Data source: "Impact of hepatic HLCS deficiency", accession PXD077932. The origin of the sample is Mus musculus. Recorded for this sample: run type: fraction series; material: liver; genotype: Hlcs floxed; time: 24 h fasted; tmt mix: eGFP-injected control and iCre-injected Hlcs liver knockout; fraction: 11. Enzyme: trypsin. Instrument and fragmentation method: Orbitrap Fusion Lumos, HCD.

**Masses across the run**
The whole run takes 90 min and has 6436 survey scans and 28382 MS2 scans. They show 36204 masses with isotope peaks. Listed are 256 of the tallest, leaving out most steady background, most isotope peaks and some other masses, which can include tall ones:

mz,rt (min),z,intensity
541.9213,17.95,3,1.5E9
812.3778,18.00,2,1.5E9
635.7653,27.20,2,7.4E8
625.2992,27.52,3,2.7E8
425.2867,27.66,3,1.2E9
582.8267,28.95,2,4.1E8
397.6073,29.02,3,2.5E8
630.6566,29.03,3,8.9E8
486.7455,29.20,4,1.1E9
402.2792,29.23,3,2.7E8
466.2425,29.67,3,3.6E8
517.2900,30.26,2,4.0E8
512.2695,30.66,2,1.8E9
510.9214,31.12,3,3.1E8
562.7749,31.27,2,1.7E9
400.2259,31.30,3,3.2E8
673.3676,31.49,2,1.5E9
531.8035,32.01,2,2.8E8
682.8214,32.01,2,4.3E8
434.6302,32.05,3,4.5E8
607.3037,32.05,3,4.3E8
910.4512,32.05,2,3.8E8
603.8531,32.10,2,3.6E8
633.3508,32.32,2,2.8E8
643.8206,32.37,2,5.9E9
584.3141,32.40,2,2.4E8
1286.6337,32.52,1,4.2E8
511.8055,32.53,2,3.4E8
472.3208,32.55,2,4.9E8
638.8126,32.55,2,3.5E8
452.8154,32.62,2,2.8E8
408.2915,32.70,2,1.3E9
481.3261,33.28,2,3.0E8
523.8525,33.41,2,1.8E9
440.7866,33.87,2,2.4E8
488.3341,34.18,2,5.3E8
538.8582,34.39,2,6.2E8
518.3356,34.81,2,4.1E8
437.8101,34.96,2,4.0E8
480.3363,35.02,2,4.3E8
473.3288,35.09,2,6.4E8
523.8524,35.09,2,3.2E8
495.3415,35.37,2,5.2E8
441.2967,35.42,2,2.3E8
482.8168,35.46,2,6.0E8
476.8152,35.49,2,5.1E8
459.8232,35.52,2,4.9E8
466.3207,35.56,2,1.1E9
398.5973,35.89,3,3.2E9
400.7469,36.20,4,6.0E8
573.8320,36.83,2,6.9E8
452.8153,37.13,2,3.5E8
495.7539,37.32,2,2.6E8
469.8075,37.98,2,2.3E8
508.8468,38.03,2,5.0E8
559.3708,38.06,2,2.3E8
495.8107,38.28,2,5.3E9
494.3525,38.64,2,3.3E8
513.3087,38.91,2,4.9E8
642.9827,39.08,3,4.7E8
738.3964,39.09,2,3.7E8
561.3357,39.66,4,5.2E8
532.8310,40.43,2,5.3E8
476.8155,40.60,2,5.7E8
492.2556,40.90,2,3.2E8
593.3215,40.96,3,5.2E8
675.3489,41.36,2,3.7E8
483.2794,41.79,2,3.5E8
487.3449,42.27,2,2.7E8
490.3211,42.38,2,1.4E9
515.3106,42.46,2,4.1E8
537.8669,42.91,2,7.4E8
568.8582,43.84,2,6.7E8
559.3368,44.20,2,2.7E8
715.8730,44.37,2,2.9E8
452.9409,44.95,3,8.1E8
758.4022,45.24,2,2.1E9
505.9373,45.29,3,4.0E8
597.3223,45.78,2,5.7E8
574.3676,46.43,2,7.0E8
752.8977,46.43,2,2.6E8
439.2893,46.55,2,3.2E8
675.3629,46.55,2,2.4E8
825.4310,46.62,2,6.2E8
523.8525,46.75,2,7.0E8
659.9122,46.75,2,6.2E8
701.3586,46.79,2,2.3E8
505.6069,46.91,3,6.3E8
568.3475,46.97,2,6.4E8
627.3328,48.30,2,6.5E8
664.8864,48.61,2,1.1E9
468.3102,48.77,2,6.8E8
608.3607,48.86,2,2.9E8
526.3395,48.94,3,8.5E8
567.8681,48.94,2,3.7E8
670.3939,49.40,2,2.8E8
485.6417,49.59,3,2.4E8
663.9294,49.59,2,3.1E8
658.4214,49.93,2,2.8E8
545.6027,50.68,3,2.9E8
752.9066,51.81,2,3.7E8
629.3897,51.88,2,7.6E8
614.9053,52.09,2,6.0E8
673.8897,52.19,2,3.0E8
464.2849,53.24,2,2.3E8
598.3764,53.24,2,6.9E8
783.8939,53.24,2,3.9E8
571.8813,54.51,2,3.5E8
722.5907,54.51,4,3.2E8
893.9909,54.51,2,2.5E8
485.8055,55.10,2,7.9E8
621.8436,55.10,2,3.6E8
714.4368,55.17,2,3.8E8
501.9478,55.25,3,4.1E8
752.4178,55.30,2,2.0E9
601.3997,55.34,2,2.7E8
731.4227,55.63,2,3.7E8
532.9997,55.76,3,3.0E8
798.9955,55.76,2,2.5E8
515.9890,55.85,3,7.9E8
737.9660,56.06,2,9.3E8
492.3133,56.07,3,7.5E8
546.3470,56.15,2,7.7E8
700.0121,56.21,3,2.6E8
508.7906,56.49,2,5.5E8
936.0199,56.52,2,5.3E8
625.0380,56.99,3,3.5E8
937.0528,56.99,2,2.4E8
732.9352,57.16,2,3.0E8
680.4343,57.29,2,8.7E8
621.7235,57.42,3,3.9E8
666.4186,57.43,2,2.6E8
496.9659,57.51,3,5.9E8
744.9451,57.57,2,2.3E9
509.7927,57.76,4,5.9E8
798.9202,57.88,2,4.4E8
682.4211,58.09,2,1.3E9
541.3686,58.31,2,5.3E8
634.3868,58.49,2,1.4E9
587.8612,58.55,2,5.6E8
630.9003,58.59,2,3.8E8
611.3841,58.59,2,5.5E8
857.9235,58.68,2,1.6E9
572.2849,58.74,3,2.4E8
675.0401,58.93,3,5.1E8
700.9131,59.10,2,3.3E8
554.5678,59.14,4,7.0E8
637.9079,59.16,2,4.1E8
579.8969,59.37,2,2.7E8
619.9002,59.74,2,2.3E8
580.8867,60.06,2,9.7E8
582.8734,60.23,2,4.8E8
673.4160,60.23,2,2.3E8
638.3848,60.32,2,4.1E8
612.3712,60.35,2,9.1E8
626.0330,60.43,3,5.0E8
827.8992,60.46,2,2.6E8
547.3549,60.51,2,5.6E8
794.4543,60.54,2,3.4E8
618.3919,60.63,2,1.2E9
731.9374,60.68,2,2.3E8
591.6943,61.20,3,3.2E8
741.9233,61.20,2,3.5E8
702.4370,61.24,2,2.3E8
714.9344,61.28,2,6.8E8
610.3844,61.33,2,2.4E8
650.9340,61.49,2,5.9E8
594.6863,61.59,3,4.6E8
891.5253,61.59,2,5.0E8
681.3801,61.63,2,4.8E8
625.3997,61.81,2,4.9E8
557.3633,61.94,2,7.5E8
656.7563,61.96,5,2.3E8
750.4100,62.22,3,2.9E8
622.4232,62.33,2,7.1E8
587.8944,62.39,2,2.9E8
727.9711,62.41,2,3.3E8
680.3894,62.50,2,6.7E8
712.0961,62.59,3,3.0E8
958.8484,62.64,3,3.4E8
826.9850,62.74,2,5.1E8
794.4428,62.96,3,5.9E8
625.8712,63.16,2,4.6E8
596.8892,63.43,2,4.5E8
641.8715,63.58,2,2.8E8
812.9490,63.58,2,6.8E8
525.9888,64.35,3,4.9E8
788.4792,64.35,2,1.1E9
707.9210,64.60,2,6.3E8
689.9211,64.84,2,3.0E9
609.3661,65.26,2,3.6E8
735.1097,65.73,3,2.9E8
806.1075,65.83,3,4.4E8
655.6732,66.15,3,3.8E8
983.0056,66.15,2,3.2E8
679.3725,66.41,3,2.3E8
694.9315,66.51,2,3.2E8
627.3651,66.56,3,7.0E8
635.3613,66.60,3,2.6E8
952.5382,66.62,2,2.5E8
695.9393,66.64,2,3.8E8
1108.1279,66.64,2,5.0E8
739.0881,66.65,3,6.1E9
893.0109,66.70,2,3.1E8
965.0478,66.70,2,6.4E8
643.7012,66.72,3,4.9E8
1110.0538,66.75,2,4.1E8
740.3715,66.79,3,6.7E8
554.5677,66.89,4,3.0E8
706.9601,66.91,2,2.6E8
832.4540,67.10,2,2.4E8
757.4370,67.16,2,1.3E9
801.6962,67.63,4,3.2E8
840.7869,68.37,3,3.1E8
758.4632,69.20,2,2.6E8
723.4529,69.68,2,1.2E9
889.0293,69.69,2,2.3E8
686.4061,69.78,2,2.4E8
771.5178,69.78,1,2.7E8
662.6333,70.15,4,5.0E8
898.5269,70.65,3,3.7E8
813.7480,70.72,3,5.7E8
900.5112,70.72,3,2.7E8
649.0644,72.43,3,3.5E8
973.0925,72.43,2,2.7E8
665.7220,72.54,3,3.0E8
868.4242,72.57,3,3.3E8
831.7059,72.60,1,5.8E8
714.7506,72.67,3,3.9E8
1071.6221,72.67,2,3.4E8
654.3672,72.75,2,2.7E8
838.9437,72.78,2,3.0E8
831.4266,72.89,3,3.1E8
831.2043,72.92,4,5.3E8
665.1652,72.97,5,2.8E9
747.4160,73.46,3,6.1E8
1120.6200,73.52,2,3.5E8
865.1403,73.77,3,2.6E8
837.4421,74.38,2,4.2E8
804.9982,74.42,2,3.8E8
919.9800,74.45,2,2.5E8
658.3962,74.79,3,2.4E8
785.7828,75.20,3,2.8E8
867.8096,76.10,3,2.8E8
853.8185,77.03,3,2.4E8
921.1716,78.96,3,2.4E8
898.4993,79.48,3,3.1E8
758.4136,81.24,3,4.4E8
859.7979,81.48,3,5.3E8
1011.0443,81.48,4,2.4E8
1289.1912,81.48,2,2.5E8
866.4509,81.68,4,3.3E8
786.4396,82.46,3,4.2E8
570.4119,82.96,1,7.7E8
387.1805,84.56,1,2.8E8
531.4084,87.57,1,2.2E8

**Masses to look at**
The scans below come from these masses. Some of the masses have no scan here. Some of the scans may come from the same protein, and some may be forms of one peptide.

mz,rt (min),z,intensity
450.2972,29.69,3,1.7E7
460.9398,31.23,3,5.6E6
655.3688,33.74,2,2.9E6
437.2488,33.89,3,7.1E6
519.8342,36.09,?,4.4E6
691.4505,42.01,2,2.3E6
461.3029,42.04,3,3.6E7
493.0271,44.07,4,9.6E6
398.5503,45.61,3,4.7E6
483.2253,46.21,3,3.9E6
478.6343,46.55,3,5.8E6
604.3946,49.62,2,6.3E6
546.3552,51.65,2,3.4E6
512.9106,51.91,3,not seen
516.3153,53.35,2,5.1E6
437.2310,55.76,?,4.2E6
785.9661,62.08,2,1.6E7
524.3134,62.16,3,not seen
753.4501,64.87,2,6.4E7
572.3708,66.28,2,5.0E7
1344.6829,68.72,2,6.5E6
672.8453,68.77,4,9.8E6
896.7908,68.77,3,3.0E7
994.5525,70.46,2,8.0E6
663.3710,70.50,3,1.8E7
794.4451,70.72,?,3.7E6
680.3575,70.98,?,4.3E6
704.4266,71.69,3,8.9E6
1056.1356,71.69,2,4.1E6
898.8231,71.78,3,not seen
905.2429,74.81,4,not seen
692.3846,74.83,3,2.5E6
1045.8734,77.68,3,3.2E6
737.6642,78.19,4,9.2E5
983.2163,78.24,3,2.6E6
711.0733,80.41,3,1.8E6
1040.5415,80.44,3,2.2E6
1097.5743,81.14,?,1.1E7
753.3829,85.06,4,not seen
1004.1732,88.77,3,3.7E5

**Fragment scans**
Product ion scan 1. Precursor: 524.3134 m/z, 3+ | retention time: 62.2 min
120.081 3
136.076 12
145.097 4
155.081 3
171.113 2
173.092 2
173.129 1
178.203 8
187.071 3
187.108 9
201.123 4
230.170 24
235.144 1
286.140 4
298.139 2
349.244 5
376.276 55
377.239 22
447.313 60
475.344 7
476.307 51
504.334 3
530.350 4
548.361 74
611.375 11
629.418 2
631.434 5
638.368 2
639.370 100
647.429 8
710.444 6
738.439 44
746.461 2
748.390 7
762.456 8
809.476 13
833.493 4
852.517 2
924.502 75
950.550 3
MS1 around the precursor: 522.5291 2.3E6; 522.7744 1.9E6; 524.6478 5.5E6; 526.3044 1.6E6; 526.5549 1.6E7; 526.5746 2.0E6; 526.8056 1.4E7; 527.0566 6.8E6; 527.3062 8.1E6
ID: (+229.16)-FVYVADVTAK(+229.16) - 0.99
Labelled peaks: y1 at 376.276 | y2 at 447.313 | y3 at 548.361 | y4 at 647.429 | y5 at 762.456 | y6 at 833.493 | b1 at 377.239 | b2 at 476.307 | b3 at 639.370 | b4 at 738.439 | b5 at 809.476 | b6 at 924.502 | y3-H2O at 530.350 | y4-H2O at 629.418 | a1 at 349.244 | a3 at 611.375 | a4 at 710.444 | internal TA-CO at 145.097 | internal TA-H2O at 155.081 | internal VA at 171.113 | internal TA at 173.092 | internal VT-CO at 173.129 | internal AD at 187.071 | internal VT at 201.123 | internal VAD at 286.140 | imm(F) at 120.081 | imm(Y) at 136.076 | intact tag at 230.170

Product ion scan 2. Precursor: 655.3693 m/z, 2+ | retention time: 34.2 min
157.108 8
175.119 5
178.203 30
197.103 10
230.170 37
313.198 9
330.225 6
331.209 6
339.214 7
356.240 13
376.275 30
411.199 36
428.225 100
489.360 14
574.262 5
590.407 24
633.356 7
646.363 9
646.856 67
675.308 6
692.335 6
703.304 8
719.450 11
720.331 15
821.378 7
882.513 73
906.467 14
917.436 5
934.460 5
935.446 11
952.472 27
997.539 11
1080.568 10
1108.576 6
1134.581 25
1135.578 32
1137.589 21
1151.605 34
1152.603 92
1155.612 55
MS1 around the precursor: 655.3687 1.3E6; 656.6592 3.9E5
ID: RGVDYETLK(+229.16) - 0.99
Labelled peaks: y1 at 376.275 | y2 at 489.360 | y3 at 590.407 | y4 at 719.450 | y5 at 882.513 | y6 at 997.539 | b3 at 313.198 | b4 at 428.225 | b6 at 720.331 | b7 at 821.378 | b8 at 934.460 | b2-NH3 at 197.103 | b5-NH3 at 574.262 | b6-NH3 at 703.304 | b8-NH3 at 917.436 | a6 at 692.335 | a8 at 906.467 | prec-H2O²⁺ at 646.363 | prec-NH3²⁺ at 646.856 | intact tag at 230.170

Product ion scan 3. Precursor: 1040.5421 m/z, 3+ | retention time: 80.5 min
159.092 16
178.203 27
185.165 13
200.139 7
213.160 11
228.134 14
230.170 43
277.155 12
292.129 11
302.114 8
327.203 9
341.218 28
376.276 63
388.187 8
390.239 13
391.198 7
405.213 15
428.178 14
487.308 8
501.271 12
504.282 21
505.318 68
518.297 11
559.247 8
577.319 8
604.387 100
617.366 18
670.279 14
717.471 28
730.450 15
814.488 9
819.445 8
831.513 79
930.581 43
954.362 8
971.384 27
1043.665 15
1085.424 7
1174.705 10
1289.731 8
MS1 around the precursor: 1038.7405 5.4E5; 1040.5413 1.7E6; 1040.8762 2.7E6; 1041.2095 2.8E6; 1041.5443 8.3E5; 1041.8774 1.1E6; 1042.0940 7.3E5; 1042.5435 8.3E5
ID: LVQYLLMNPTNDGGQWDMLVNIVEK(+229.16) - 0.99
Labelled peaks: y1 at 376.276 | y2 at 505.318 | y3 at 604.387 | y4 at 717.471 | y5 at 831.513 | y6 at 930.581 | y7 at 1043.665 | y8 at 1174.705 | y9 at 1289.731 | b2 at 213.160 | b3 at 341.218 | b4 at 504.282 | b5 at 617.366 | b6 at 730.450 | y2-H2O at 487.308 | y5-NH3 at 814.488 | a2 at 185.165 | internal VQ-CO at 200.139 | internal VQ at 228.134 | internal YL at 277.155 | internal QY at 292.129 | internal WD at 302.114 | internal LVN at 327.203 | internal YLL at 390.239 | internal VQY at 391.198 | internal QYL at 405.213 | internal PTND at 428.178 | internal QYLL at 518.297 | imm(W) at 159.092 | intact tag at 230.170

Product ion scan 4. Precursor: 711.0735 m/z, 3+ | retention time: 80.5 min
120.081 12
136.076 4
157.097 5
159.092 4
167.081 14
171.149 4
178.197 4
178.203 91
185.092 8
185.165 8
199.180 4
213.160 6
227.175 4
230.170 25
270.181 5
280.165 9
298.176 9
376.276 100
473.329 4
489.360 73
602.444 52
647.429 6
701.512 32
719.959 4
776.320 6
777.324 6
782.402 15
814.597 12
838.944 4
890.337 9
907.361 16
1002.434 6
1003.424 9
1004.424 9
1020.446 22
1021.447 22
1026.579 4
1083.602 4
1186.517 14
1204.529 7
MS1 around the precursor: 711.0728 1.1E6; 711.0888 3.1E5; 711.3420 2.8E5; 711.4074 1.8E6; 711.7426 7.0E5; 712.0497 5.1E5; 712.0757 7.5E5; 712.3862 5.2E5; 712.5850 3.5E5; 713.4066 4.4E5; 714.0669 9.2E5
ID: FGAQNEEMLPSILVLLK(+229.16) - 0.99
Labelled peaks: y1 at 376.276 | y2 at 489.360 | y3 at 602.444 | y4 at 701.512 | y5 at 814.597 | b7 at 776.320 | b8 at 907.361 | b9 at 1020.446 | b11 at 1204.529 | b8-NH3 at 890.337 | b9-H2O at 1002.434 | b9-NH3 at 1003.424 | b11-H2O at 1186.517 | internal PS-CO at 157.097 | internal PS-H2O at 167.081 | internal PS at 185.092 | internal LV-CO at 185.165 | internal IL-CO at 199.180 | internal LV at 213.160 | internal IL at 227.175 | internal LPS-H2O at 280.165 | internal LPS at 298.176 | imm(F) at 120.081 | intact tag at 230.170 | b7 iso1 at 777.324 | b9-NH3 iso1 at 1004.424 | b9 iso1 at 1021.447

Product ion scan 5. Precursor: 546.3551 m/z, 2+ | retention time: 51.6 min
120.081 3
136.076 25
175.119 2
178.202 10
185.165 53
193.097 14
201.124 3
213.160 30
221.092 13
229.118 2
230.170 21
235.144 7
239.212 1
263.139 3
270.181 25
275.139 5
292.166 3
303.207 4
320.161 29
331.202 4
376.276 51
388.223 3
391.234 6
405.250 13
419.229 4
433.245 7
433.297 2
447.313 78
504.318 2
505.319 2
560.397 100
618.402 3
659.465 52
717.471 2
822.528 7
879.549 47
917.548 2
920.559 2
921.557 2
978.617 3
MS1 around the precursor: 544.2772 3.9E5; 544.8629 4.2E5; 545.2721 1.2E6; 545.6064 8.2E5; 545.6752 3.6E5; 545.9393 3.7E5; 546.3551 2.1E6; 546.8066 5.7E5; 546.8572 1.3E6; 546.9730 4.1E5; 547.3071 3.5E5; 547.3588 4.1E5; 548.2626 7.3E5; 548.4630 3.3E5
ID: IVGYVLAK(+229.16) - 0.99
Labelled peaks: y1 at 376.276 | y2 at 447.313 | y3 at 560.397 | y4 at 659.465 | y5 at 822.528 | y6 at 879.549 | y7 at 978.617 | b2 at 213.160 | b3 at 270.181 | b4 at 433.245 | a2 at 185.165 | a4 at 405.250 | internal GY-CO at 193.097 | internal GY at 221.092 | internal YV-CO at 235.144 | internal YV at 263.139 | internal VGY at 320.161 | internal VGYV at 419.229 | imm(Y) at 136.076 | intact tag at 230.170

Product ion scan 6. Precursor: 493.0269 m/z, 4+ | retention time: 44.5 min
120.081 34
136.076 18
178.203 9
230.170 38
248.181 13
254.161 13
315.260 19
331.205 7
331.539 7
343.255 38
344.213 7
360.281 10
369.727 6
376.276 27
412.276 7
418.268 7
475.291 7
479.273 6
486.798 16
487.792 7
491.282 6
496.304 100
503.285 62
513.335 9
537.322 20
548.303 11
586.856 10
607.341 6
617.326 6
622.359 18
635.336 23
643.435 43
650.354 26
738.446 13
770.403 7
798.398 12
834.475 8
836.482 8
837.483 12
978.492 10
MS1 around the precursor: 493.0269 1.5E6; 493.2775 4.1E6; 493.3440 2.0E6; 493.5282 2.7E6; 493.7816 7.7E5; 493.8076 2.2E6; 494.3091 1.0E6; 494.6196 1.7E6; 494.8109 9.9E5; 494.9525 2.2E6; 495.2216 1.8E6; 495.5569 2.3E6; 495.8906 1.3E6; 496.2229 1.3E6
ID: (+229.16)-IC(+57.02)FVNDPRPQHK(+229.16) - 0.99
Labelled peaks: y1 at 376.276 | y2 at 513.335 | y4 at 738.446 | y4²⁺ at 369.727 | y6²⁺ at 496.304 | y6³⁺ at 331.205 | b1 at 343.255 | b2 at 503.285 | b3 at 650.354 | b6 at 978.492 | y6-NH3²⁺ at 487.792 | a1 at 315.260 | a2 at 475.291 | a3 at 622.359 | internal PR at 254.161 | internal PRPQ at 479.273 | imm(F) at 120.081 | intact tag at 230.170 | y6³⁺ iso1 at 331.539

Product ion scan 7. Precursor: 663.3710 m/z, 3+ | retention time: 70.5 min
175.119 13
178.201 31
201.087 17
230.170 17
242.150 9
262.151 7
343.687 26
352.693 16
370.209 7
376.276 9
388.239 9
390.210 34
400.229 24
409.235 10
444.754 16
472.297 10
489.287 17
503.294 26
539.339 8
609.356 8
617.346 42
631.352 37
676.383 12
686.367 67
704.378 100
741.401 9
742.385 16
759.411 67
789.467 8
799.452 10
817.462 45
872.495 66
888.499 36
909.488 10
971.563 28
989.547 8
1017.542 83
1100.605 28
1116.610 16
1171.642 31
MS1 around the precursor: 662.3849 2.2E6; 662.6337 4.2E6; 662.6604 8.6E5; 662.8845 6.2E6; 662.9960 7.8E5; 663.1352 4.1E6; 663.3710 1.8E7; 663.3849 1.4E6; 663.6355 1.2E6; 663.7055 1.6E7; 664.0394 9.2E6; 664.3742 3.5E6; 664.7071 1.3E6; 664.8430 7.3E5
ID: (+229.16)-ASTQSLAEVLQQLGASR - 0.99
Labelled peaks: y1 at 175.119 | y2 at 262.151 | y4 at 390.210 | y5 at 503.294 | y6 at 631.352 | y7 at 759.411 | y8 at 872.495 | y9 at 971.563 | y10 at 1100.605 | y11 at 1171.642 | b2 at 388.239 | b3 at 489.287 | b4 at 617.346 | b5 at 704.378 | b6 at 817.462 | b7 at 888.499 | b8 at 1017.542 | b9 at 1116.610 | y7-H2O at 741.401 | y7-NH3 at 742.385 | b5-H2O at 686.367 | b6-H2O at 799.452 | a5 at 676.383 | a6 at 789.467 | a8 at 989.547 | internal AE at 201.087 | internal LQ at 242.150 | internal LQQ at 370.209 | intact tag at 230.170

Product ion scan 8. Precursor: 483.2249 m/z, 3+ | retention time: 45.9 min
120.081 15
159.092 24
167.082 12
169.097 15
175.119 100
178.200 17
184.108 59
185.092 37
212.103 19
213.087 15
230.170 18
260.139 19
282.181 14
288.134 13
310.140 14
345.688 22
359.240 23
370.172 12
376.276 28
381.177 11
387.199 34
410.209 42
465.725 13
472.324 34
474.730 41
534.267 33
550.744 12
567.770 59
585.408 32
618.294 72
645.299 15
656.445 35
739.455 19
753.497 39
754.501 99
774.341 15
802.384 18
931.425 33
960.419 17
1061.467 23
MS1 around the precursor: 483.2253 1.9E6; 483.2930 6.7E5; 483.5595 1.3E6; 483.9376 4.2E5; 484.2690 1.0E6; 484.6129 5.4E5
ID: DPTWEERFPDR - 0.99
Labelled peaks: y1 at 175.119 | y3 at 387.199 | y4 at 534.267 | y5²⁺ at 345.688 | y6²⁺ at 410.209 | y7²⁺ at 474.730 | y8²⁺ at 567.770 | y9²⁺ at 618.294 | b2 at 213.087 | b8 at 1061.467 | y3-NH3 at 370.172 | y6-NH3 at 802.384 | y7-NH3 at 931.425 | y7-H2O²⁺ at 465.725 | a2 at 185.092 | internal TW-CO at 260.139 | internal TW at 288.134 | imm(F) at 120.081 | imm(W) at 159.092

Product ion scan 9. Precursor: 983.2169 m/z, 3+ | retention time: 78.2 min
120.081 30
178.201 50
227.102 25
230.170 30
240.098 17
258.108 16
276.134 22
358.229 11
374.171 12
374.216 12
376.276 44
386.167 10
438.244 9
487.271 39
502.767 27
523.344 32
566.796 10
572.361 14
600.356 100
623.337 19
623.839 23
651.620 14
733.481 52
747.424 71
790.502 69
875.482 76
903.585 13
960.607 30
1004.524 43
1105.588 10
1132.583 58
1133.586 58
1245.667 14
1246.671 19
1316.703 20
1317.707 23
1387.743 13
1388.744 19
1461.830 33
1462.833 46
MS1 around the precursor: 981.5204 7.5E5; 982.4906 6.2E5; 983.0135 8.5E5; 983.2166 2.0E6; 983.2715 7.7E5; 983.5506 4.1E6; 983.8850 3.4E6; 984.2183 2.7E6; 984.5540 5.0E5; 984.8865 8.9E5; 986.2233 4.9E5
ID: (+229.16)-QEIFQEQLAAVPEFQGLGPLFK(+229.16) - 0.99
Labelled peaks: y1 at 376.276 | y2 at 523.344 | y4 at 733.481 | y5 at 790.502 | y6 at 903.585 | y7 at 960.607 | y11 at 1461.830 | b1 at 358.229 | b2 at 487.271 | b3 at 600.356 | b4 at 747.424 | b5 at 875.482 | b6 at 1004.524 | b7 at 1132.583 | b8 at 1245.667 | b9 at 1316.703 | b10 at 1387.743 | a3 at 572.361 | internal PE at 227.102 | internal QE-H2O at 240.098 | internal QE at 258.108 | internal FQ at 276.134 | internal PEF at 374.171 | internal QEQ at 386.167 | imm(F) at 120.081 | intact tag at 230.170 | b7 iso1 at 1133.586 | b8 iso1 at 1246.671 | b9 iso1 at 1317.707 | b10 iso1 at 1388.744 | y11 iso1 at 1462.833

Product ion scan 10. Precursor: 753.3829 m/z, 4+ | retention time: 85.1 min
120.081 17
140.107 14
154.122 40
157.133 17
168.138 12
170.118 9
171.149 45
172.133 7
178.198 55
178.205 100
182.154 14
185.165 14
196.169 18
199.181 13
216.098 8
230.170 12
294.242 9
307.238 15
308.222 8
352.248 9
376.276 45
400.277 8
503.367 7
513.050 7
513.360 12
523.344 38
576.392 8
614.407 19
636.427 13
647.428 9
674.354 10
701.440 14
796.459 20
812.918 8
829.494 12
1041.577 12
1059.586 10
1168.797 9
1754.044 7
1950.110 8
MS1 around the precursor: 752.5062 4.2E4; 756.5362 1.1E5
ID: (+229.16)-AVLTSQETLFGGSDC(+57.02)TGNFC(+57.02)LFK(+229.16) - 0.90
Labelled peaks: y1 at 376.276 | y2 at 523.344 | y3 at 636.427 | y4 at 796.459 | b2 at 400.277 | b3 at 513.360 | b4 at 614.407 | b5 at 701.440 | b6 at 829.494 | b8 at 1059.586 | b8-H2O at 1041.577 | imm(F) at 120.081 | intact tag at 230.170

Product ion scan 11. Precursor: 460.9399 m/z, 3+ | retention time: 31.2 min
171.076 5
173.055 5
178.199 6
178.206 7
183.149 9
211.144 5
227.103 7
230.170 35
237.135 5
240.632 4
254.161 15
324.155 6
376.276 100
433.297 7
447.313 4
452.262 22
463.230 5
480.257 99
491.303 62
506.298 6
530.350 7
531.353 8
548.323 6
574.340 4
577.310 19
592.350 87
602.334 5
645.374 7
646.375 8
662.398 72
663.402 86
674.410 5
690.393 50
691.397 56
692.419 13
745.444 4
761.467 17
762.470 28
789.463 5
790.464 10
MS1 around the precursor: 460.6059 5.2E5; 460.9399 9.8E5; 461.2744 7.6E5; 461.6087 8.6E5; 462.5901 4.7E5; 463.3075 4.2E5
ID: RPPEPLVTDK(+229.16) - 0.99
Labelled peaks: y1 at 376.276 | y2 at 491.303 | y3 at 592.350 | b2 at 254.161 | b4 at 480.257 | b4²⁺ at 240.632 | b5 at 577.310 | b6 at 690.393 | b7 at 789.463 | y3-H2O at 574.340 | b2-NH3 at 237.135 | b4-NH3 at 463.230 | a4 at 452.262 | a6 at 662.398 | a7 at 761.467 | internal PL-CO at 183.149 | internal PL at 211.144 | internal PE at 227.103 | internal PPE at 324.155 | intact tag at 230.170

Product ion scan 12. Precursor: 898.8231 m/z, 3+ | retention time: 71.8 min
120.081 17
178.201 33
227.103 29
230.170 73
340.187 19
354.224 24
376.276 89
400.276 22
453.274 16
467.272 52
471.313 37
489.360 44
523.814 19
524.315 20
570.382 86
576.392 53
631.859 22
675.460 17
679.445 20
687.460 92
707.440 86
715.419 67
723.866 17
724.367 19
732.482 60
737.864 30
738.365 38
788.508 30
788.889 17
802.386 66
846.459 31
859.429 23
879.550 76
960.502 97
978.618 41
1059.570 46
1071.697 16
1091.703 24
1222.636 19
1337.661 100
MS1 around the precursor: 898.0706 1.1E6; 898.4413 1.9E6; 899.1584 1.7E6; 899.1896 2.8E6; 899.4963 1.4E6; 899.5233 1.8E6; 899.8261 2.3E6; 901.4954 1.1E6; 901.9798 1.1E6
ID: (+229.16)-LGLSDMNVYDHELVFGVSLK(+229.16) - 0.99
Labelled peaks: y1 at 376.276 | y2 at 489.360 | y3 at 576.392 | y4 at 675.460 | y5 at 732.482 | y6 at 879.550 | y7 at 978.618 | y8 at 1091.703 | b2 at 400.276 | b5 at 715.419 | b6 at 846.459 | b7 at 960.502 | b8 at 1059.570 | b9 at 1222.636 | b10 at 1337.661 | b11²⁺ at 737.864 | b12²⁺ at 802.386 | imm(F) at 120.081 | intact tag at 230.170 | b11²⁺ iso1 at 738.365

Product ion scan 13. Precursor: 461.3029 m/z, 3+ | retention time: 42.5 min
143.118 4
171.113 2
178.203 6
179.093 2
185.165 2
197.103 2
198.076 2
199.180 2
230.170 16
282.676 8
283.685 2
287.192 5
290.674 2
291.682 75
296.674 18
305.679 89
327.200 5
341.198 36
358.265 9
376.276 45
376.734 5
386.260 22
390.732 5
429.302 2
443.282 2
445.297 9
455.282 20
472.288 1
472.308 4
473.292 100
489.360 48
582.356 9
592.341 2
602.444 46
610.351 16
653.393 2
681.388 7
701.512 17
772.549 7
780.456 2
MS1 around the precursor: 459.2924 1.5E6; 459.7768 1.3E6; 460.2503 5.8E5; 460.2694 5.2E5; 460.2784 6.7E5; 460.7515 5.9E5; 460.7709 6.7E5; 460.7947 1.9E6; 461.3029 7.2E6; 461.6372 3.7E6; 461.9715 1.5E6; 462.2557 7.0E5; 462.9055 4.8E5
ID: (+229.16)-GVSHAVLLK(+229.16) - 0.99
Labelled peaks: y1 at 376.276 | y2 at 489.360 | y3 at 602.444 | y4 at 701.512 | y5 at 772.549 | b1 at 287.192 | b2 at 386.260 | b3 at 473.292 | b4 at 610.351 | b4²⁺ at 305.679 | b5 at 681.388 | b5²⁺ at 341.198 | b6 at 780.456 | b6²⁺ at 390.732 | b3-H2O at 455.282 | b4-H2O at 592.341 | b4-H2O²⁺ at 296.674 | a2 at 358.265 | a3 at 445.297 | a4 at 582.356 | a5 at 653.393 | internal AV-CO at 143.118 | internal AV at 171.113 | intact tag at 230.170

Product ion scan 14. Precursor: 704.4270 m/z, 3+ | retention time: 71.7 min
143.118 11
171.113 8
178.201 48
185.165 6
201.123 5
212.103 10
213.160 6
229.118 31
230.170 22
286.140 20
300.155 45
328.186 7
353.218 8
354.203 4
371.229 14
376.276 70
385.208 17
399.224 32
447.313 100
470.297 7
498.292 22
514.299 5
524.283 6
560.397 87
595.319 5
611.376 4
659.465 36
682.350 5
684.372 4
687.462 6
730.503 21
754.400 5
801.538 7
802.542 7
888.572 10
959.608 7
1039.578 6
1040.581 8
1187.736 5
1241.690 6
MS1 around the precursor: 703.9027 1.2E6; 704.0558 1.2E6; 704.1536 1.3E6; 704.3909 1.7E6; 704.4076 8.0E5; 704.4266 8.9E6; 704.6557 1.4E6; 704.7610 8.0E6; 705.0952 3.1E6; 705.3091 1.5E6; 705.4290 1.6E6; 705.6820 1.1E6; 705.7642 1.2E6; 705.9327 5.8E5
ID: LDAVVIGSGIGGLASAAVLAK(+229.16) - 0.99
Labelled peaks: y1 at 376.276 | y2 at 447.313 | y3 at 560.397 | y4 at 659.465 | y5 at 730.503 | y6 at 801.538 | y7 at 888.572 | y8 at 959.608 | b2 at 229.118 | b3 at 300.155 | b4 at 399.224 | b5 at 498.292 | b6 at 611.376 | b12 at 1039.578 | a2 at 201.123 | a4 at 371.229 | a5 at 470.297 | internal AV-CO at 143.118 | internal AV at 171.113 | internal VI-CO at 185.165 | internal VI at 213.160 | internal DAV at 286.140 | internal DAVV at 385.208 | intact tag at 230.170 | y6 iso1 at 802.542 | b12 iso1 at 1040.581

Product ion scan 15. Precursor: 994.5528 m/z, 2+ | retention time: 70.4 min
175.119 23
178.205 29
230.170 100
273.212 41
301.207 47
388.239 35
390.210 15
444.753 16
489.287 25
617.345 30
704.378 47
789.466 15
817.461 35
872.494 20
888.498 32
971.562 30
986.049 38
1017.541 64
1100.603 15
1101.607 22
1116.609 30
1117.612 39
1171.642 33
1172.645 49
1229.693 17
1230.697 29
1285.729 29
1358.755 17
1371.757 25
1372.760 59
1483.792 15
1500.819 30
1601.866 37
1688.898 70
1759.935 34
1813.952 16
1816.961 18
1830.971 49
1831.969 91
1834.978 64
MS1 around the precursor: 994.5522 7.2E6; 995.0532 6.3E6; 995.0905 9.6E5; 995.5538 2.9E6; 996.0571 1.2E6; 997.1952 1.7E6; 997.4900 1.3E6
Same neutral mass as scan 7, at another charge and at about the same time. Shared peaks include scan 7's b8, b9, y1, y4, y8, y9, y10 and y11.
ID: (+229.16)-ASTQSLAEVLQQLGASR - 0.99
Labelled peaks: y1 at 175.119 | y4 at 390.210 | y8 at 872.494 | y9 at 971.562 | y10 at 1100.603 | y11 at 1171.642 | y13 at 1371.757 | b1 at 301.207 | b2 at 388.239 | b3 at 489.287 | b4 at 617.345 | b5 at 704.378 | b6 at 817.461 | b7 at 888.498 | b8 at 1017.541 | b9 at 1116.609 | b10 at 1229.693 | a1 at 273.212 | a6 at 789.466 | intact tag at 230.170 | b9 iso1 at 1117.612

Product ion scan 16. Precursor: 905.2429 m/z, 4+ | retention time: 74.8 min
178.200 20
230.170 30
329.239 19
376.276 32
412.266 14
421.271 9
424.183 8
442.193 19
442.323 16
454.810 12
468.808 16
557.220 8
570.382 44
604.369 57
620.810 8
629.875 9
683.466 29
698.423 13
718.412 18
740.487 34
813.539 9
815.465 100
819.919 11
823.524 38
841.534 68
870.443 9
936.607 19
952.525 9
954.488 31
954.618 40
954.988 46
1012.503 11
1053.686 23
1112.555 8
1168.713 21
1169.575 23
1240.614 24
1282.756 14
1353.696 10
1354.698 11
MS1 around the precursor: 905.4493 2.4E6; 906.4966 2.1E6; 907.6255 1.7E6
ID: (+229.16)-VIQLGTLVDNLTVDPATGDILAGC(+57.02)HPNPMK(+229.16) - 0.99
Labelled peaks: y1 at 376.276 | y3 at 604.369 | y4 at 718.412 | y5 at 815.465 | y6 at 952.525 | y7 at 1112.555 | y8 at 1169.575 | y9 at 1240.614 | y9²⁺ at 620.810 | y10 at 1353.696 | y13²⁺ at 819.919 | y14²⁺ at 870.443 | y16²⁺ at 954.488 | b1 at 329.239 | b2 at 442.323 | b3 at 570.382 | b4 at 683.466 | b5 at 740.487 | b6 at 841.534 | b7 at 954.618 | b8 at 1053.686 | b9 at 1168.713 | b10 at 1282.756 | b6-H2O at 823.524 | b7-H2O at 936.607 | a6 at 813.539 | internal PATGD at 442.193 | intact tag at 230.170 | y16²⁺ iso1 at 954.988 | y10 iso1 at 1354.698

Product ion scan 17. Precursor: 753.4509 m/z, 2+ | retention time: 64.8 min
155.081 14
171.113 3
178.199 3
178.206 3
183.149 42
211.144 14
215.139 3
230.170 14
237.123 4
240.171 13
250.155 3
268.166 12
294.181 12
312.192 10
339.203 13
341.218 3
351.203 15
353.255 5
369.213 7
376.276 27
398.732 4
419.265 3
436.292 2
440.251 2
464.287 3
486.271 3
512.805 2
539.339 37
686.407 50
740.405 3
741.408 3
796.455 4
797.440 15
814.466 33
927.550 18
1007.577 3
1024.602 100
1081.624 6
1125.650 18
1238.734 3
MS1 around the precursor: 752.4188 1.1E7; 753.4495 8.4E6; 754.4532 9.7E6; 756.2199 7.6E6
ID: IGPITPLQFYK(+229.16) - 0.99
Labelled peaks: y1 at 376.276 | y2 at 539.339 | y3 at 686.407 | y4 at 814.466 | y5 at 927.550 | y6 at 1024.602 | y6²⁺ at 512.805 | y7 at 1125.650 | y8 at 1238.734 | b2 at 171.113 | b3 at 268.166 | y4-H2O at 796.455 | y4-NH3 at 797.440 | y6-NH3 at 1007.577 | b3-H2O at 250.155 | a3 at 240.171 | internal GP at 155.081 | internal PI-CO at 183.149 | internal PI at 211.144 | internal IT at 215.139 | internal PIT-H2O at 294.181 | internal PIT at 312.192 | internal PLQ at 339.203 | internal GPIT at 369.213 | internal TPLQ at 440.251 | internal PLQF at 486.271 | intact tag at 230.170

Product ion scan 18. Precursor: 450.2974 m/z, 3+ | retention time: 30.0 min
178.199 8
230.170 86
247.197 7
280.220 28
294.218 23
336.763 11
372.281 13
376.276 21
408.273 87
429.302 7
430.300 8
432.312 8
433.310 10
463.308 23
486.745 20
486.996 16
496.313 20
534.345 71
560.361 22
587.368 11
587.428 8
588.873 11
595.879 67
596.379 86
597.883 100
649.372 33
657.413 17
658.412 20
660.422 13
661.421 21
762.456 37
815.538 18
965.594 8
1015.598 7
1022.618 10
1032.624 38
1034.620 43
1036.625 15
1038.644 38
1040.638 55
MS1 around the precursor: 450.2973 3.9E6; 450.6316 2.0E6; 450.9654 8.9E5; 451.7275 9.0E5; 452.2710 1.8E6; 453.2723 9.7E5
ID: no confident match

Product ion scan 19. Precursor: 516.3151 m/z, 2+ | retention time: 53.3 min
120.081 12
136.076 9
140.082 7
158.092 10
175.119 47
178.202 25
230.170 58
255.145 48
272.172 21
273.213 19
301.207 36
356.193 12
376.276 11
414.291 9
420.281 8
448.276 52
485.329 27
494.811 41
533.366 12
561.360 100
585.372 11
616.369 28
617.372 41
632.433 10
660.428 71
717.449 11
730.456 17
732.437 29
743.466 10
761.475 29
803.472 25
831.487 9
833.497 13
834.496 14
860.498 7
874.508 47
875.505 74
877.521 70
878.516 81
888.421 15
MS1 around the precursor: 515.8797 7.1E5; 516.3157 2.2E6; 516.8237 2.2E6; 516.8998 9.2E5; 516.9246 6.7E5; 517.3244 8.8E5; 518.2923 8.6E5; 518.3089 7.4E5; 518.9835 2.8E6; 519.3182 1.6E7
ID: (+229.16)-ALAMLQR - 0.80 or (+229.16)-ALAMIQR - 0.10
Mass alone cannot separate the I and L versions.
Labelled peaks, taking the likeliest candidate: y1 at 175.119 | b1 at 301.207 | b2 at 414.291 | b3 at 485.329 | b4 at 616.369 | y1-NH3 at 158.092 | a1 at 273.213 | intact tag at 230.170

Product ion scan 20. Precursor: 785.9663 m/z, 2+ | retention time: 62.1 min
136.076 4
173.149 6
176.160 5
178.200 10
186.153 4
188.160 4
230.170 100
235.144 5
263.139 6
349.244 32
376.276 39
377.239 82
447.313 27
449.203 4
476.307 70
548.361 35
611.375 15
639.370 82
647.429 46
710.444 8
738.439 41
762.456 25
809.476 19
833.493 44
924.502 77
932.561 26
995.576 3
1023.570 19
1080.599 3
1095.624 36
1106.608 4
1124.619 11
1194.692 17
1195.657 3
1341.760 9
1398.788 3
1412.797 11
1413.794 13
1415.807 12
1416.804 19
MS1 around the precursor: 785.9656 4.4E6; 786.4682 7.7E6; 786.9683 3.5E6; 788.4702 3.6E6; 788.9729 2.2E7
The same neutral mass as scan 1, in a different charge state and at about the same time. The peaks in common include scan 1's b5, b6, y1, y2, y3, y4, y5 and y6.
ID: (+229.16)-FVYVADVTAK(+229.16) - 0.99
Labelled peaks: y1 at 376.276 | y2 at 447.313 | y3 at 548.361 | y4 at 647.429 | y5 at 762.456 | y6 at 833.493 | y7 at 932.561 | y8 at 1095.624 | y9 at 1194.692 | b1 at 377.239 | b2 at 476.307 | b3 at 639.370 | b4 at 738.439 | b5 at 809.476 | b6 at 924.502 | b7 at 1023.570 | b8 at 1124.619 | b9 at 1195.657 | b8-H2O at 1106.608 | a1 at 349.244 | a3 at 611.375 | a4 at 710.444 | a7 at 995.576 | internal VY-CO at 235.144 | internal VY at 263.139 | internal YVAD at 449.203 | imm(Y) at 136.076 | intact tag at 230.170

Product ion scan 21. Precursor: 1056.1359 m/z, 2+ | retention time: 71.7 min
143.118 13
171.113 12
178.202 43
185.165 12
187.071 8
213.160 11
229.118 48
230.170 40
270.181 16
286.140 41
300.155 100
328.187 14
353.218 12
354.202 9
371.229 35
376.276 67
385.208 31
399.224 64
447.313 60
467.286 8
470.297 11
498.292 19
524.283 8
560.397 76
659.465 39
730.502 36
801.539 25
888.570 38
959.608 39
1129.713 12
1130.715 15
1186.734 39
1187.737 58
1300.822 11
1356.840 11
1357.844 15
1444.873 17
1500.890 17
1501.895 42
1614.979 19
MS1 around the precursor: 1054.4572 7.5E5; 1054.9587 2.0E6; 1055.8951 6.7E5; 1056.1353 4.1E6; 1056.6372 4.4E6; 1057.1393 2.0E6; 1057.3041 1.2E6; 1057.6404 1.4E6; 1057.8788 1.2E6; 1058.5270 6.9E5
Same neutral mass as scan 14, in a different charge state and at about the same time. The peaks in common include that scan's y1, y2, y3, y4, y5, y6, y7 and y8.
ID: LDAVVIGSGIGGLASAAVLAK(+229.16) - 0.99
Labelled peaks: y1 at 376.276 | y2 at 447.313 | y3 at 560.397 | y4 at 659.465 | y5 at 730.502 | y6 at 801.539 | y7 at 888.570 | y8 at 959.608 | y10 at 1129.713 | y11 at 1186.734 | y13 at 1356.840 | y15 at 1500.890 | b2 at 229.118 | b3 at 300.155 | b4 at 399.224 | b5 at 498.292 | a4 at 371.229 | a5 at 470.297 | internal AV-CO at 143.118 | internal AV at 171.113 | internal VI-CO at 185.165 | internal DA at 187.071 | internal VI at 213.160 | internal AVV at 270.181 | internal DAV at 286.140 | internal DAVV at 385.208 | intact tag at 230.170 | y10 iso1 at 1130.715 | y11 iso1 at 1187.737 | y13 iso1 at 1357.844

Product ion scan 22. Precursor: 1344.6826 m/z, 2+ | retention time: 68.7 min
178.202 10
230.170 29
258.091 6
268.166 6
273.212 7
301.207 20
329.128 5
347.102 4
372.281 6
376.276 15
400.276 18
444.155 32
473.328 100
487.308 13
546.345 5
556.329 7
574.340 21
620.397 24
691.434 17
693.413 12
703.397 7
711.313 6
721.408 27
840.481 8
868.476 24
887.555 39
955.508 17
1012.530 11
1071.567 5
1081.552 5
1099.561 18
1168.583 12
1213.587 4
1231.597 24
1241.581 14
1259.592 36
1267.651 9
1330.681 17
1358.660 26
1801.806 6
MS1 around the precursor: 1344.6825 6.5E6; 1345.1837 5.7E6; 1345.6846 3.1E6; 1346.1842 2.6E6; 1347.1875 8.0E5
ID: (+229.16)-AVSSFFSGSC(+57.02)VPC(+57.02)ADPVAFPK(+229.16) - 0.99
Labelled peaks: y1 at 376.276 | y2 at 473.328 | y3 at 620.397 | y4 at 691.434 | y6 at 887.555 | b1 at 301.207 | b2 at 400.276 | b3 at 487.308 | b4 at 574.340 | b5 at 721.408 | b6 at 868.476 | b7 at 955.508 | b8 at 1012.530 | b9 at 1099.561 | b10 at 1259.592 | b11 at 1358.660 | b15 at 1801.806 | b4-H2O at 556.329 | b5-H2O at 703.397 | b9-H2O at 1081.552 | b10-H2O at 1241.581 | a1 at 273.212 | a2 at 372.281 | a4 at 546.345 | a5 at 693.413 | a6 at 840.481 | a9 at 1071.567 | a10 at 1231.597 | internal PC(+57.02) at 258.091 | internal PVA at 268.166 | internal PC(+57.02)A at 329.128 | internal C(+57.02)AD at 347.102 | internal PC(+57.02)AD at 444.155 | intact tag at 230.170

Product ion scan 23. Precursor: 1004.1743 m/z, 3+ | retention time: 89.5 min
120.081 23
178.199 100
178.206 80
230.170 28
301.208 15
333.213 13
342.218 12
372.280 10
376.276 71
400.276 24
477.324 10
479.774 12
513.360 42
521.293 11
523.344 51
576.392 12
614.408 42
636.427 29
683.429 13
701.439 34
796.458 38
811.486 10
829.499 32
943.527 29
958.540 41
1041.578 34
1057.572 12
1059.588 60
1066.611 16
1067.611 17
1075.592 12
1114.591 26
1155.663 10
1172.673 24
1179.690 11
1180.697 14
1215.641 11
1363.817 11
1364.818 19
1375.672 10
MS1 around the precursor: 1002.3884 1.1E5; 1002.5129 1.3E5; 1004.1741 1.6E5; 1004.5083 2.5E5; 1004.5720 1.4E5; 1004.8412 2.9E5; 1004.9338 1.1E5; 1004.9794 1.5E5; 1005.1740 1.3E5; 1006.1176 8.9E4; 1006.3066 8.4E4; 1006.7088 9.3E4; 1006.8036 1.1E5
The same neutral mass as scan 10, at another charge, but 4 min later. Recurring here: scan 10's b4, b5, b6, b8, y1, y2, y3 and y4.
ID: (+229.16)-AVLTSQETLFGGSDC(+57.02)TGNFC(+57.02)LFK(+229.16) - 0.99
Labelled peaks: y1 at 376.276 | y2 at 523.344 | y3 at 636.427 | y4 at 796.458 | y5 at 943.527 | y6 at 1057.572 | y7 at 1114.591 | y8 at 1215.641 | y9 at 1375.672 | b1 at 301.208 | b2 at 400.276 | b3 at 513.360 | b4 at 614.408 | b5 at 701.439 | b6 at 829.499 | b7 at 958.540 | b8 at 1059.588 | b9 at 1172.673 | b5-H2O at 683.429 | b6-H2O at 811.486 | b8-H2O at 1041.578 | a2 at 372.280 | imm(F) at 120.081 | intact tag at 230.170

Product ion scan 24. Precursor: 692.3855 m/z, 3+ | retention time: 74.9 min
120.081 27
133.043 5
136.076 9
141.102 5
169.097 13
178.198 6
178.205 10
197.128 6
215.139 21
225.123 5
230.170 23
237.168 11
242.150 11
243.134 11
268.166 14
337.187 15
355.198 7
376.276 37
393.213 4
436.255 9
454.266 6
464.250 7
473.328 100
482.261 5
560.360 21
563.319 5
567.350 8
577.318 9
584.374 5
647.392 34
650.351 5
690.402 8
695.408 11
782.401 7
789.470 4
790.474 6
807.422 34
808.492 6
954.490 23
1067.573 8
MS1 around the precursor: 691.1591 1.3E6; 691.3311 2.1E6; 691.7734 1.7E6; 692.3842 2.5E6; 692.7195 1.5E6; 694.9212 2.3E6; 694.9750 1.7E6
ID: ELAPAVSVLQLFC(+57.02)SSPK(+229.16) - 0.99
Labelled peaks: y1 at 376.276 | y2 at 473.328 | y2²⁺ at 237.168 | y3 at 560.360 | y4 at 647.392 | y5 at 807.422 | y6 at 954.490 | y7 at 1067.573 | b2 at 243.134 | b5 at 482.261 | b2-H2O at 225.123 | b4-H2O at 393.213 | b5-H2O at 464.250 | b6-H2O at 563.319 | b7-H2O at 650.351 | a2 at 215.139 | a5 at 454.266 | internal AP-CO at 141.102 | internal AP at 169.097 | internal LQ at 242.150 | internal PAV at 268.166 | internal PAVS at 355.198 | internal PAVSVL at 567.350 | imm(F) at 120.081 | imm(C(cam)) at 133.043 | intact tag at 230.170

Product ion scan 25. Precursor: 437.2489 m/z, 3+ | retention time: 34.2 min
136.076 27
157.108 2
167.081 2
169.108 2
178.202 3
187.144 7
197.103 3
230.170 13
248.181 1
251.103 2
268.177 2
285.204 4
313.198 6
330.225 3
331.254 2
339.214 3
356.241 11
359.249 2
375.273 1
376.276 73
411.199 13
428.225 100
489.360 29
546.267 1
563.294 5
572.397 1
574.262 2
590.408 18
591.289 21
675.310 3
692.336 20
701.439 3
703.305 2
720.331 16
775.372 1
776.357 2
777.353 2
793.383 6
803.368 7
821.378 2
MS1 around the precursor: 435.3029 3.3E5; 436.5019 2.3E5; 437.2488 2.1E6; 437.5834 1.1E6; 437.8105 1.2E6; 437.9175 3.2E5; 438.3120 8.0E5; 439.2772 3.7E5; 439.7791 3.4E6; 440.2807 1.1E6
The same neutral mass as scan 2, in a different charge state and at about the same time. The peaks in common include that scan's b3, b4, b6, b7, y1, y2 and y3.
ID: RGVDYETLK(+229.16) - 0.99
Labelled peaks: y1 at 376.276 | y2 at 489.360 | y3 at 590.408 | b3 at 313.198 | b4 at 428.225 | b5 at 591.289 | b6 at 720.331 | b7 at 821.378 | y1-NH3 at 359.249 | y3-H2O at 572.397 | y4-H2O at 701.439 | b2-NH3 at 197.103 | b5-NH3 at 574.262 | b6-NH3 at 703.305 | b7-H2O at 803.368 | a3 at 285.204 | a5 at 563.294 | a6 at 692.336 | a7 at 793.383 | imm(Y) at 136.076 | intact tag at 230.170

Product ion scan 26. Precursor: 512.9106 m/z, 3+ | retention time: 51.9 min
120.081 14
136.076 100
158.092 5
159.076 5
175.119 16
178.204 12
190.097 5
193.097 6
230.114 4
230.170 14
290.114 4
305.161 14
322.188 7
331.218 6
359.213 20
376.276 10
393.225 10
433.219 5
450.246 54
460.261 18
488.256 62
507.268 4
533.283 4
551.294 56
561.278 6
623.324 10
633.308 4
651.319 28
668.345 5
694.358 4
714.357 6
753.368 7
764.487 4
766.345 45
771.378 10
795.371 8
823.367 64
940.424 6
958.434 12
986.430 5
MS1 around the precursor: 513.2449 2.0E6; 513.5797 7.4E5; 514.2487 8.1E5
ID: (+229.16)-EEYN(+0.98)GYTGAFR - 0.99
Labelled peaks: y1 at 175.119 | y2 at 322.188 | y3 at 393.225 | y4 at 450.246 | y5 at 551.294 | y6 at 714.357 | y7 at 771.378 | b1 at 359.213 | b2 at 488.256 | b3 at 651.319 | b4 at 766.345 | b5 at 823.367 | b6 at 986.430 | y1-NH3 at 158.092 | y2-NH3 at 305.161 | y4-NH3 at 433.219 | y5-H2O at 533.283 | y7-H2O at 753.368 | b3-H2O at 633.308 | a1 at 331.218 | a2 at 460.261 | a3 at 623.324 | a5 at 795.371 | a6 at 958.434 | internal TG at 159.076 | internal TGA at 230.114 | imm(F) at 120.081 | imm(Y) at 136.076 | intact tag at 230.170

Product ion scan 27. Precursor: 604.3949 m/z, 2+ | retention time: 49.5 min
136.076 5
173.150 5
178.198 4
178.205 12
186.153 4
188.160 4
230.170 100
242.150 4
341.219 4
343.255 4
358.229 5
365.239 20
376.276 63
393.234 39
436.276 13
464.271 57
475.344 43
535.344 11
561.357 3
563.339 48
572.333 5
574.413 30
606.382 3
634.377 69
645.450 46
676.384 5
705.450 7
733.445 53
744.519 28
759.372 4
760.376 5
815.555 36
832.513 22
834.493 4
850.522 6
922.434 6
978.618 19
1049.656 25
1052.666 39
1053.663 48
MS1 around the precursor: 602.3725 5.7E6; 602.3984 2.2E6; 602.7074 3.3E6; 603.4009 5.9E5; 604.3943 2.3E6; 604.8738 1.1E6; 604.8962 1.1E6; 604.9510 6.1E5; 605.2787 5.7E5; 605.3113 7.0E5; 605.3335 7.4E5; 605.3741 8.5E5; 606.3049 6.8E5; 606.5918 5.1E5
ID: (+229.16)-YAVAVVK(+229.16) - 0.99
Labelled peaks: y1 at 376.276 | y2 at 475.344 | y3 at 574.413 | y4 at 645.450 | y5 at 744.519 | y6 at 815.555 | b1 at 393.234 | b2 at 464.271 | b3 at 563.339 | b4 at 634.377 | b5 at 733.445 | b6 at 832.513 | a1 at 365.239 | a2 at 436.276 | a3 at 535.344 | a4 at 606.382 | a5 at 705.450 | internal AVA at 242.150 | internal AVAV at 341.219 | imm(Y) at 136.076 | intact tag at 230.170

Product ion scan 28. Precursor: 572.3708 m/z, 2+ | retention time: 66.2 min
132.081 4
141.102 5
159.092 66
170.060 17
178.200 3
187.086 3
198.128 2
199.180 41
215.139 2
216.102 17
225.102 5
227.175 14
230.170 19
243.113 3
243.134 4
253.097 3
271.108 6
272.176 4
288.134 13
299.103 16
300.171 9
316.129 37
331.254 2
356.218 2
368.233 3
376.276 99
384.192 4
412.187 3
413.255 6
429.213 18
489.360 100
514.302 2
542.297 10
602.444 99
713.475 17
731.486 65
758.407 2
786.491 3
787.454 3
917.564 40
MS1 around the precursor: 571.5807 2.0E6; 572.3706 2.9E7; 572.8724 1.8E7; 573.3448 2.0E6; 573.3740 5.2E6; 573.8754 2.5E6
ID: IIWELIK(+229.16) - 0.50 or LIWEILK(+229.16) - 0.50
Mass alone cannot separate the I and L versions.
Labelled peaks, taking the likeliest candidate: y1 at 376.276 | y2 at 489.360 | y3 at 602.444 | y4 at 731.486 | y5 at 917.564 | b2 at 227.175 | b3 at 413.255 | b4 at 542.297 | y4-H2O at 713.475 | a2 at 199.180 | a4 at 514.302 | internal EL-CO at 215.139 | internal EL at 243.134 | internal IW-CO at 272.176 | internal WE-CO at 288.134 | internal IW at 300.171 | internal WE at 316.129 | internal ELI at 356.218 | internal IWE at 429.213 | imm(W) at 159.092 | intact tag at 230.170

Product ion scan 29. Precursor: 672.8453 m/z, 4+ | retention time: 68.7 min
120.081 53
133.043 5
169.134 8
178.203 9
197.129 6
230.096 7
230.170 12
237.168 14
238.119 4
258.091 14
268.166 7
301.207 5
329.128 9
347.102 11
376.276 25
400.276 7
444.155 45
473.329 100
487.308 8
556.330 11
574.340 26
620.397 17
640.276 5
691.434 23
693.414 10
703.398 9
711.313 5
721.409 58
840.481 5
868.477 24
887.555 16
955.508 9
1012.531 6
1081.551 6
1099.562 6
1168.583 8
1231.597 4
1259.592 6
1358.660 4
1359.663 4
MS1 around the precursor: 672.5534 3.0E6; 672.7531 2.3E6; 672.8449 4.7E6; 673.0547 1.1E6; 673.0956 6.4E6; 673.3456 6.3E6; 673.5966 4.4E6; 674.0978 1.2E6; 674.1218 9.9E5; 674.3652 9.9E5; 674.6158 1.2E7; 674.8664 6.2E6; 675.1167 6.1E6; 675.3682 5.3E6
Same neutral mass as scan 22, at another charge and at about the same time. The peaks in common include scan 22's b9, b10, b11, y1, y2, y3, y4 and y6.
ID: (+229.16)-AVSSFFSGSC(+57.02)VPC(+57.02)ADPVAFPK(+229.16) - 0.99
Labelled peaks: y1 at 376.276 | y2 at 473.329 | y2²⁺ at 237.168 | y3 at 620.397 | y4 at 691.434 | y6 at 887.555 | b1 at 301.207 | b2 at 400.276 | b3 at 487.308 | b4 at 574.340 | b5 at 721.409 | b6 at 868.477 | b7 at 955.508 | b8 at 1012.531 | b9 at 1099.562 | b10 at 1259.592 | b11 at 1358.660 | b4-H2O at 556.330 | b5-H2O at 703.398 | b9-H2O at 1081.551 | a5 at 693.414 | a6 at 840.481 | a10 at 1231.597 | internal VP-CO at 169.134 | internal VP at 197.129 | internal PC(+57.02)-CO at 230.096 | internal PC(+57.02) at 258.091 | internal PVA at 268.166 | internal PC(+57.02)A at 329.128 | internal C(+57.02)AD at 347.102 | internal PC(+57.02)AD at 444.155 | internal PC(+57.02)ADPV at 640.276 | imm(F) at 120.081 | imm(C(cam)) at 133.043 | intact tag at 230.170 | b11 iso1 at 1359.663

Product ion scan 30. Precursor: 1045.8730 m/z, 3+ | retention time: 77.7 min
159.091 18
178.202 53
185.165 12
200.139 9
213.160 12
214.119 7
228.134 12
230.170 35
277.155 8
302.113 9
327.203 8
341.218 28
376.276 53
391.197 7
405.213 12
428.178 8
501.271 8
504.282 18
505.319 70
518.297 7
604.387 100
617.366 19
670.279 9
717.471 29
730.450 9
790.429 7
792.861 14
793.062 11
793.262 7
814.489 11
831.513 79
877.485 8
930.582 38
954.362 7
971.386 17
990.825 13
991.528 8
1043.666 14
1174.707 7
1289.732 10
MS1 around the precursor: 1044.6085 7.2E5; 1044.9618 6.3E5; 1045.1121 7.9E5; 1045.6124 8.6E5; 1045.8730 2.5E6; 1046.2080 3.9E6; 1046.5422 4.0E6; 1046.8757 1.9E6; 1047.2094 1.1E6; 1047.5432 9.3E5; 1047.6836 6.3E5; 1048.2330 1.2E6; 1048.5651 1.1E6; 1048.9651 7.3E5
Compared with scan 3, the neutral mass is about 15.99 Da heavier. Recurring here: that scan's y2, y3, y4, y5, y6, y7, y8 and y9.
ID: LVQYLLM(+15.99)NPTNDGGQWDMLVNIVEK(+229.16) - 0.99
Labelled peaks: y1 at 376.276 | y2 at 505.319 | y3 at 604.387 | y4 at 717.471 | y5 at 831.513 | y6 at 930.582 | y7 at 1043.666 | y8 at 1174.707 | y9 at 1289.732 | b2 at 213.160 | b3 at 341.218 | b4 at 504.282 | b5 at 617.366 | b6 at 730.450 | b7 at 877.485 | b8 at 991.528 | y5-NH3 at 814.489 | a2 at 185.165 | internal VQ-CO at 200.139 | internal VN at 214.119 | internal VQ at 228.134 | internal YL at 277.155 | internal WD at 302.113 | internal LVN at 327.203 | internal VQY at 391.197 | internal QYL at 405.213 | internal PTND at 428.178 | internal QYLL at 518.297 | imm(W) at 159.091 | intact tag at 230.170

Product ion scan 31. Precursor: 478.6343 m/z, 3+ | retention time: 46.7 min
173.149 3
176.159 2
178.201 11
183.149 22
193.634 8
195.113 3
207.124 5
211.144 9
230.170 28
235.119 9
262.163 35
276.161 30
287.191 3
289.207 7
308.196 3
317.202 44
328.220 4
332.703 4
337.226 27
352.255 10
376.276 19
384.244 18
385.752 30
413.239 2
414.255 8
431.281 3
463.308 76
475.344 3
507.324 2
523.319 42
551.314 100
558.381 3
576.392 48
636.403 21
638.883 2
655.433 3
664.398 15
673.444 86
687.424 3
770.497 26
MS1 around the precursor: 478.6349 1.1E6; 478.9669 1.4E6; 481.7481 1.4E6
ID: (+229.16)-SPHLPPLSK(+229.16) - 0.99
Labelled peaks: y1 at 376.276 | y2 at 463.308 | y3 at 576.392 | y4 at 673.444 | y4²⁺ at 337.226 | y5 at 770.497 | y5²⁺ at 385.752 | b1 at 317.202 | b2 at 414.255 | b3 at 551.314 | b3²⁺ at 276.161 | b4 at 664.398 | b4²⁺ at 332.703 | y3-H2O at 558.381 | y4-H2O at 655.433 | y4-H2O²⁺ at 328.220 | a1 at 289.207 | a3 at 523.319 | a4 at 636.403 | internal LP-CO at 183.149 | internal PP at 195.113 | internal PH-CO at 207.124 | internal LP at 211.144 | internal PH at 235.119 | internal LPP at 308.196 | intact tag at 230.170

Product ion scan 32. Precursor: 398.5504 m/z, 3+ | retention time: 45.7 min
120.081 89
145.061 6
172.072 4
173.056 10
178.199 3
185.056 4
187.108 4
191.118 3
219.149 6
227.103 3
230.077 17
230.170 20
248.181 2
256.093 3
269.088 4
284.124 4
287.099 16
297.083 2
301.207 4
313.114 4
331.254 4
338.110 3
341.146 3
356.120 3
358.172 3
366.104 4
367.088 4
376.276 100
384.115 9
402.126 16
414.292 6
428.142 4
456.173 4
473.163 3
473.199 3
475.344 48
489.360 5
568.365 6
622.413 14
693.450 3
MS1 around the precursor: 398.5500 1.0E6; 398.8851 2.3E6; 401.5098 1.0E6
ID: DGGGDVAFVK(+229.16) - 0.99
Labelled peaks: y1 at 376.276 | y2 at 475.344 | y3 at 622.413 | y4 at 693.450 | b2 at 173.056 | b3 at 230.077 | b4 at 287.099 | b5 at 402.126 | b4-H2O at 269.088 | b5-H2O at 384.115 | a2 at 145.061 | internal GGG at 172.072 | imm(F) at 120.081 | intact tag at 230.170

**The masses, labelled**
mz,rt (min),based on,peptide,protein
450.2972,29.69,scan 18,no label,-
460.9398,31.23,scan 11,RPPEPLVTDK(+229.16),Retsat
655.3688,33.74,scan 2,RGVDYETLK(+229.16),Retsat
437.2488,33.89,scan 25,RGVDYETLK(+229.16),Retsat
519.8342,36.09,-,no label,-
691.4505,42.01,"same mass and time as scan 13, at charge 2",(+229.16)-GVSHAVLLK(+229.16),Retsat
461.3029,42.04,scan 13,(+229.16)-GVSHAVLLK(+229.16),Retsat
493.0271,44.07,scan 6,(+229.16)-IC(+57.02)FVNDPRPQHK(+229.16),Blmh
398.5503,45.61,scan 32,DGGGDVAFVK(+229.16),Tf
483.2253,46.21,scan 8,DPTWEERFPDR,Retsat
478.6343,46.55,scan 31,(+229.16)-SPHLPPLSK(+229.16),Ociad2
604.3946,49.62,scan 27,(+229.16)-YAVAVVK(+229.16),Tf (or a close relative)
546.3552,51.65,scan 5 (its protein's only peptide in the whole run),IVGYVLAK(+229.16),Naa10 (or a close relative) (rests on one peptide)
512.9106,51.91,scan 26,(+229.16)-EEYN(+0.98)GYTGAFR,Tf
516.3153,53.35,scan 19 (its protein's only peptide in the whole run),(+229.16)-ALAMLQR (I or L uncertain),Gckr (rests on one peptide)
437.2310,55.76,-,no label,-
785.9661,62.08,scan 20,(+229.16)-FVYVADVTAK(+229.16),Pon3
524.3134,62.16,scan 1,(+229.16)-FVYVADVTAK(+229.16),Pon3
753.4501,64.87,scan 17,IGPITPLQFYK(+229.16),Blmh
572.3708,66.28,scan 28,IIWELIK(+229.16) (I or L uncertain),Tf (or a close relative)
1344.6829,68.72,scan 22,(+229.16)-AVSSFFSGSC(+57.02)VPC(+57.02)ADPVAFPK(+229.16),Tf
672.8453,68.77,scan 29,(+229.16)-AVSSFFSGSC(+57.02)VPC(+57.02)ADPVAFPK(+229.16),Tf
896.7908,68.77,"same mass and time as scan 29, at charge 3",(+229.16)-AVSSFFSGSC(+57.02)VPC(+57.02)ADPVAFPK(+229.16),Tf
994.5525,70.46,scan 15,(+229.16)-ASTQSLAEVLQQLGASR,Retsat
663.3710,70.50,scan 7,(+229.16)-ASTQSLAEVLQQLGASR,Retsat
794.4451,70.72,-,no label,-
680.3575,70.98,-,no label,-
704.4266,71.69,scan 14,LDAVVIGSGIGGLASAAVLAK(+229.16),Retsat
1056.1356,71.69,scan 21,LDAVVIGSGIGGLASAAVLAK(+229.16),Retsat
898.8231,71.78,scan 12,(+229.16)-LGLSDMNVYDHELVFGVSLK(+229.16),Blmh
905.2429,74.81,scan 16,(+229.16)-VIQLGTLVDNLTVDPATGDILAGC(+57.02)HPNPMK(+229.16),Pon3
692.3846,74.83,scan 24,ELAPAVSVLQLFC(+57.02)SSPK(+229.16),Copg1 (or a close relative)
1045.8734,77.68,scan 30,LVQYLLM(+15.99)NPTNDGGQWDMLVNIVEK(+229.16),Blmh
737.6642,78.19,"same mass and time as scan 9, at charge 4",(+229.16)-QEIFQEQLAAVPEFQGLGPLFK(+229.16),Copg1
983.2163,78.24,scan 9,(+229.16)-QEIFQEQLAAVPEFQGLGPLFK(+229.16),Copg1
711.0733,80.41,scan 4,FGAQNEEMLPSILVLLK(+229.16),Copg1
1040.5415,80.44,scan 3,LVQYLLMNPTNDGGQWDMLVNIVEK(+229.16),Blmh
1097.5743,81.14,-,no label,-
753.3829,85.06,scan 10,(+229.16)-AVLTSQETLFGGSDC(+57.02)TGNFC(+57.02)LFK(+229.16),Tf
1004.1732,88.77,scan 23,(+229.16)-AVLTSQETLFGGSDC(+57.02)TGNFC(+57.02)LFK(+229.16),Tf

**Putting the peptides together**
- Scans 1, 16 and 20: 2 peptides of Serum paraoxonase/lactonase 3 (Pon3, Q62087). These scans cover residues 233-242 and 260-289 of its 354 residues.
- Scans 2, 7, 8, 11, 13, 14, 15, 21 and 25: 6 peptides of All-trans-retinol 13,14-reductase (Retsat, Q64FW2). These scans cover residues 38-47, 67-87, 203-211, 236-252, 446-456 and 481-489 of its 609 residues.
- Scans 3, 6, 12, 17 and 30: 4 peptides of Bleomycin hydrolase (Blmh, Q8R016). These scans cover residues 132-156, 245-255, 268-279 and 336-355 of its 455 residues.
- Scans 4, 9 and 24: 3 peptides of Coatomer subunit gamma-1 (Copg1, Q9QZE5). These scans cover residues 284-300, 498-514 and 610-631 of its 874 residues. 1 of the peptides could also come from a close relative.
- Scans 10, 22, 23, 26, 27, 28, 29 and 32: 6 peptides of Serotransferrin (Tf, Q921I1). These scans cover residues 115-121, 168-188, 216-225, 281-287, 532-542 and 619-641 of its 697 residues. 2 of the peptides could also come from a close relative.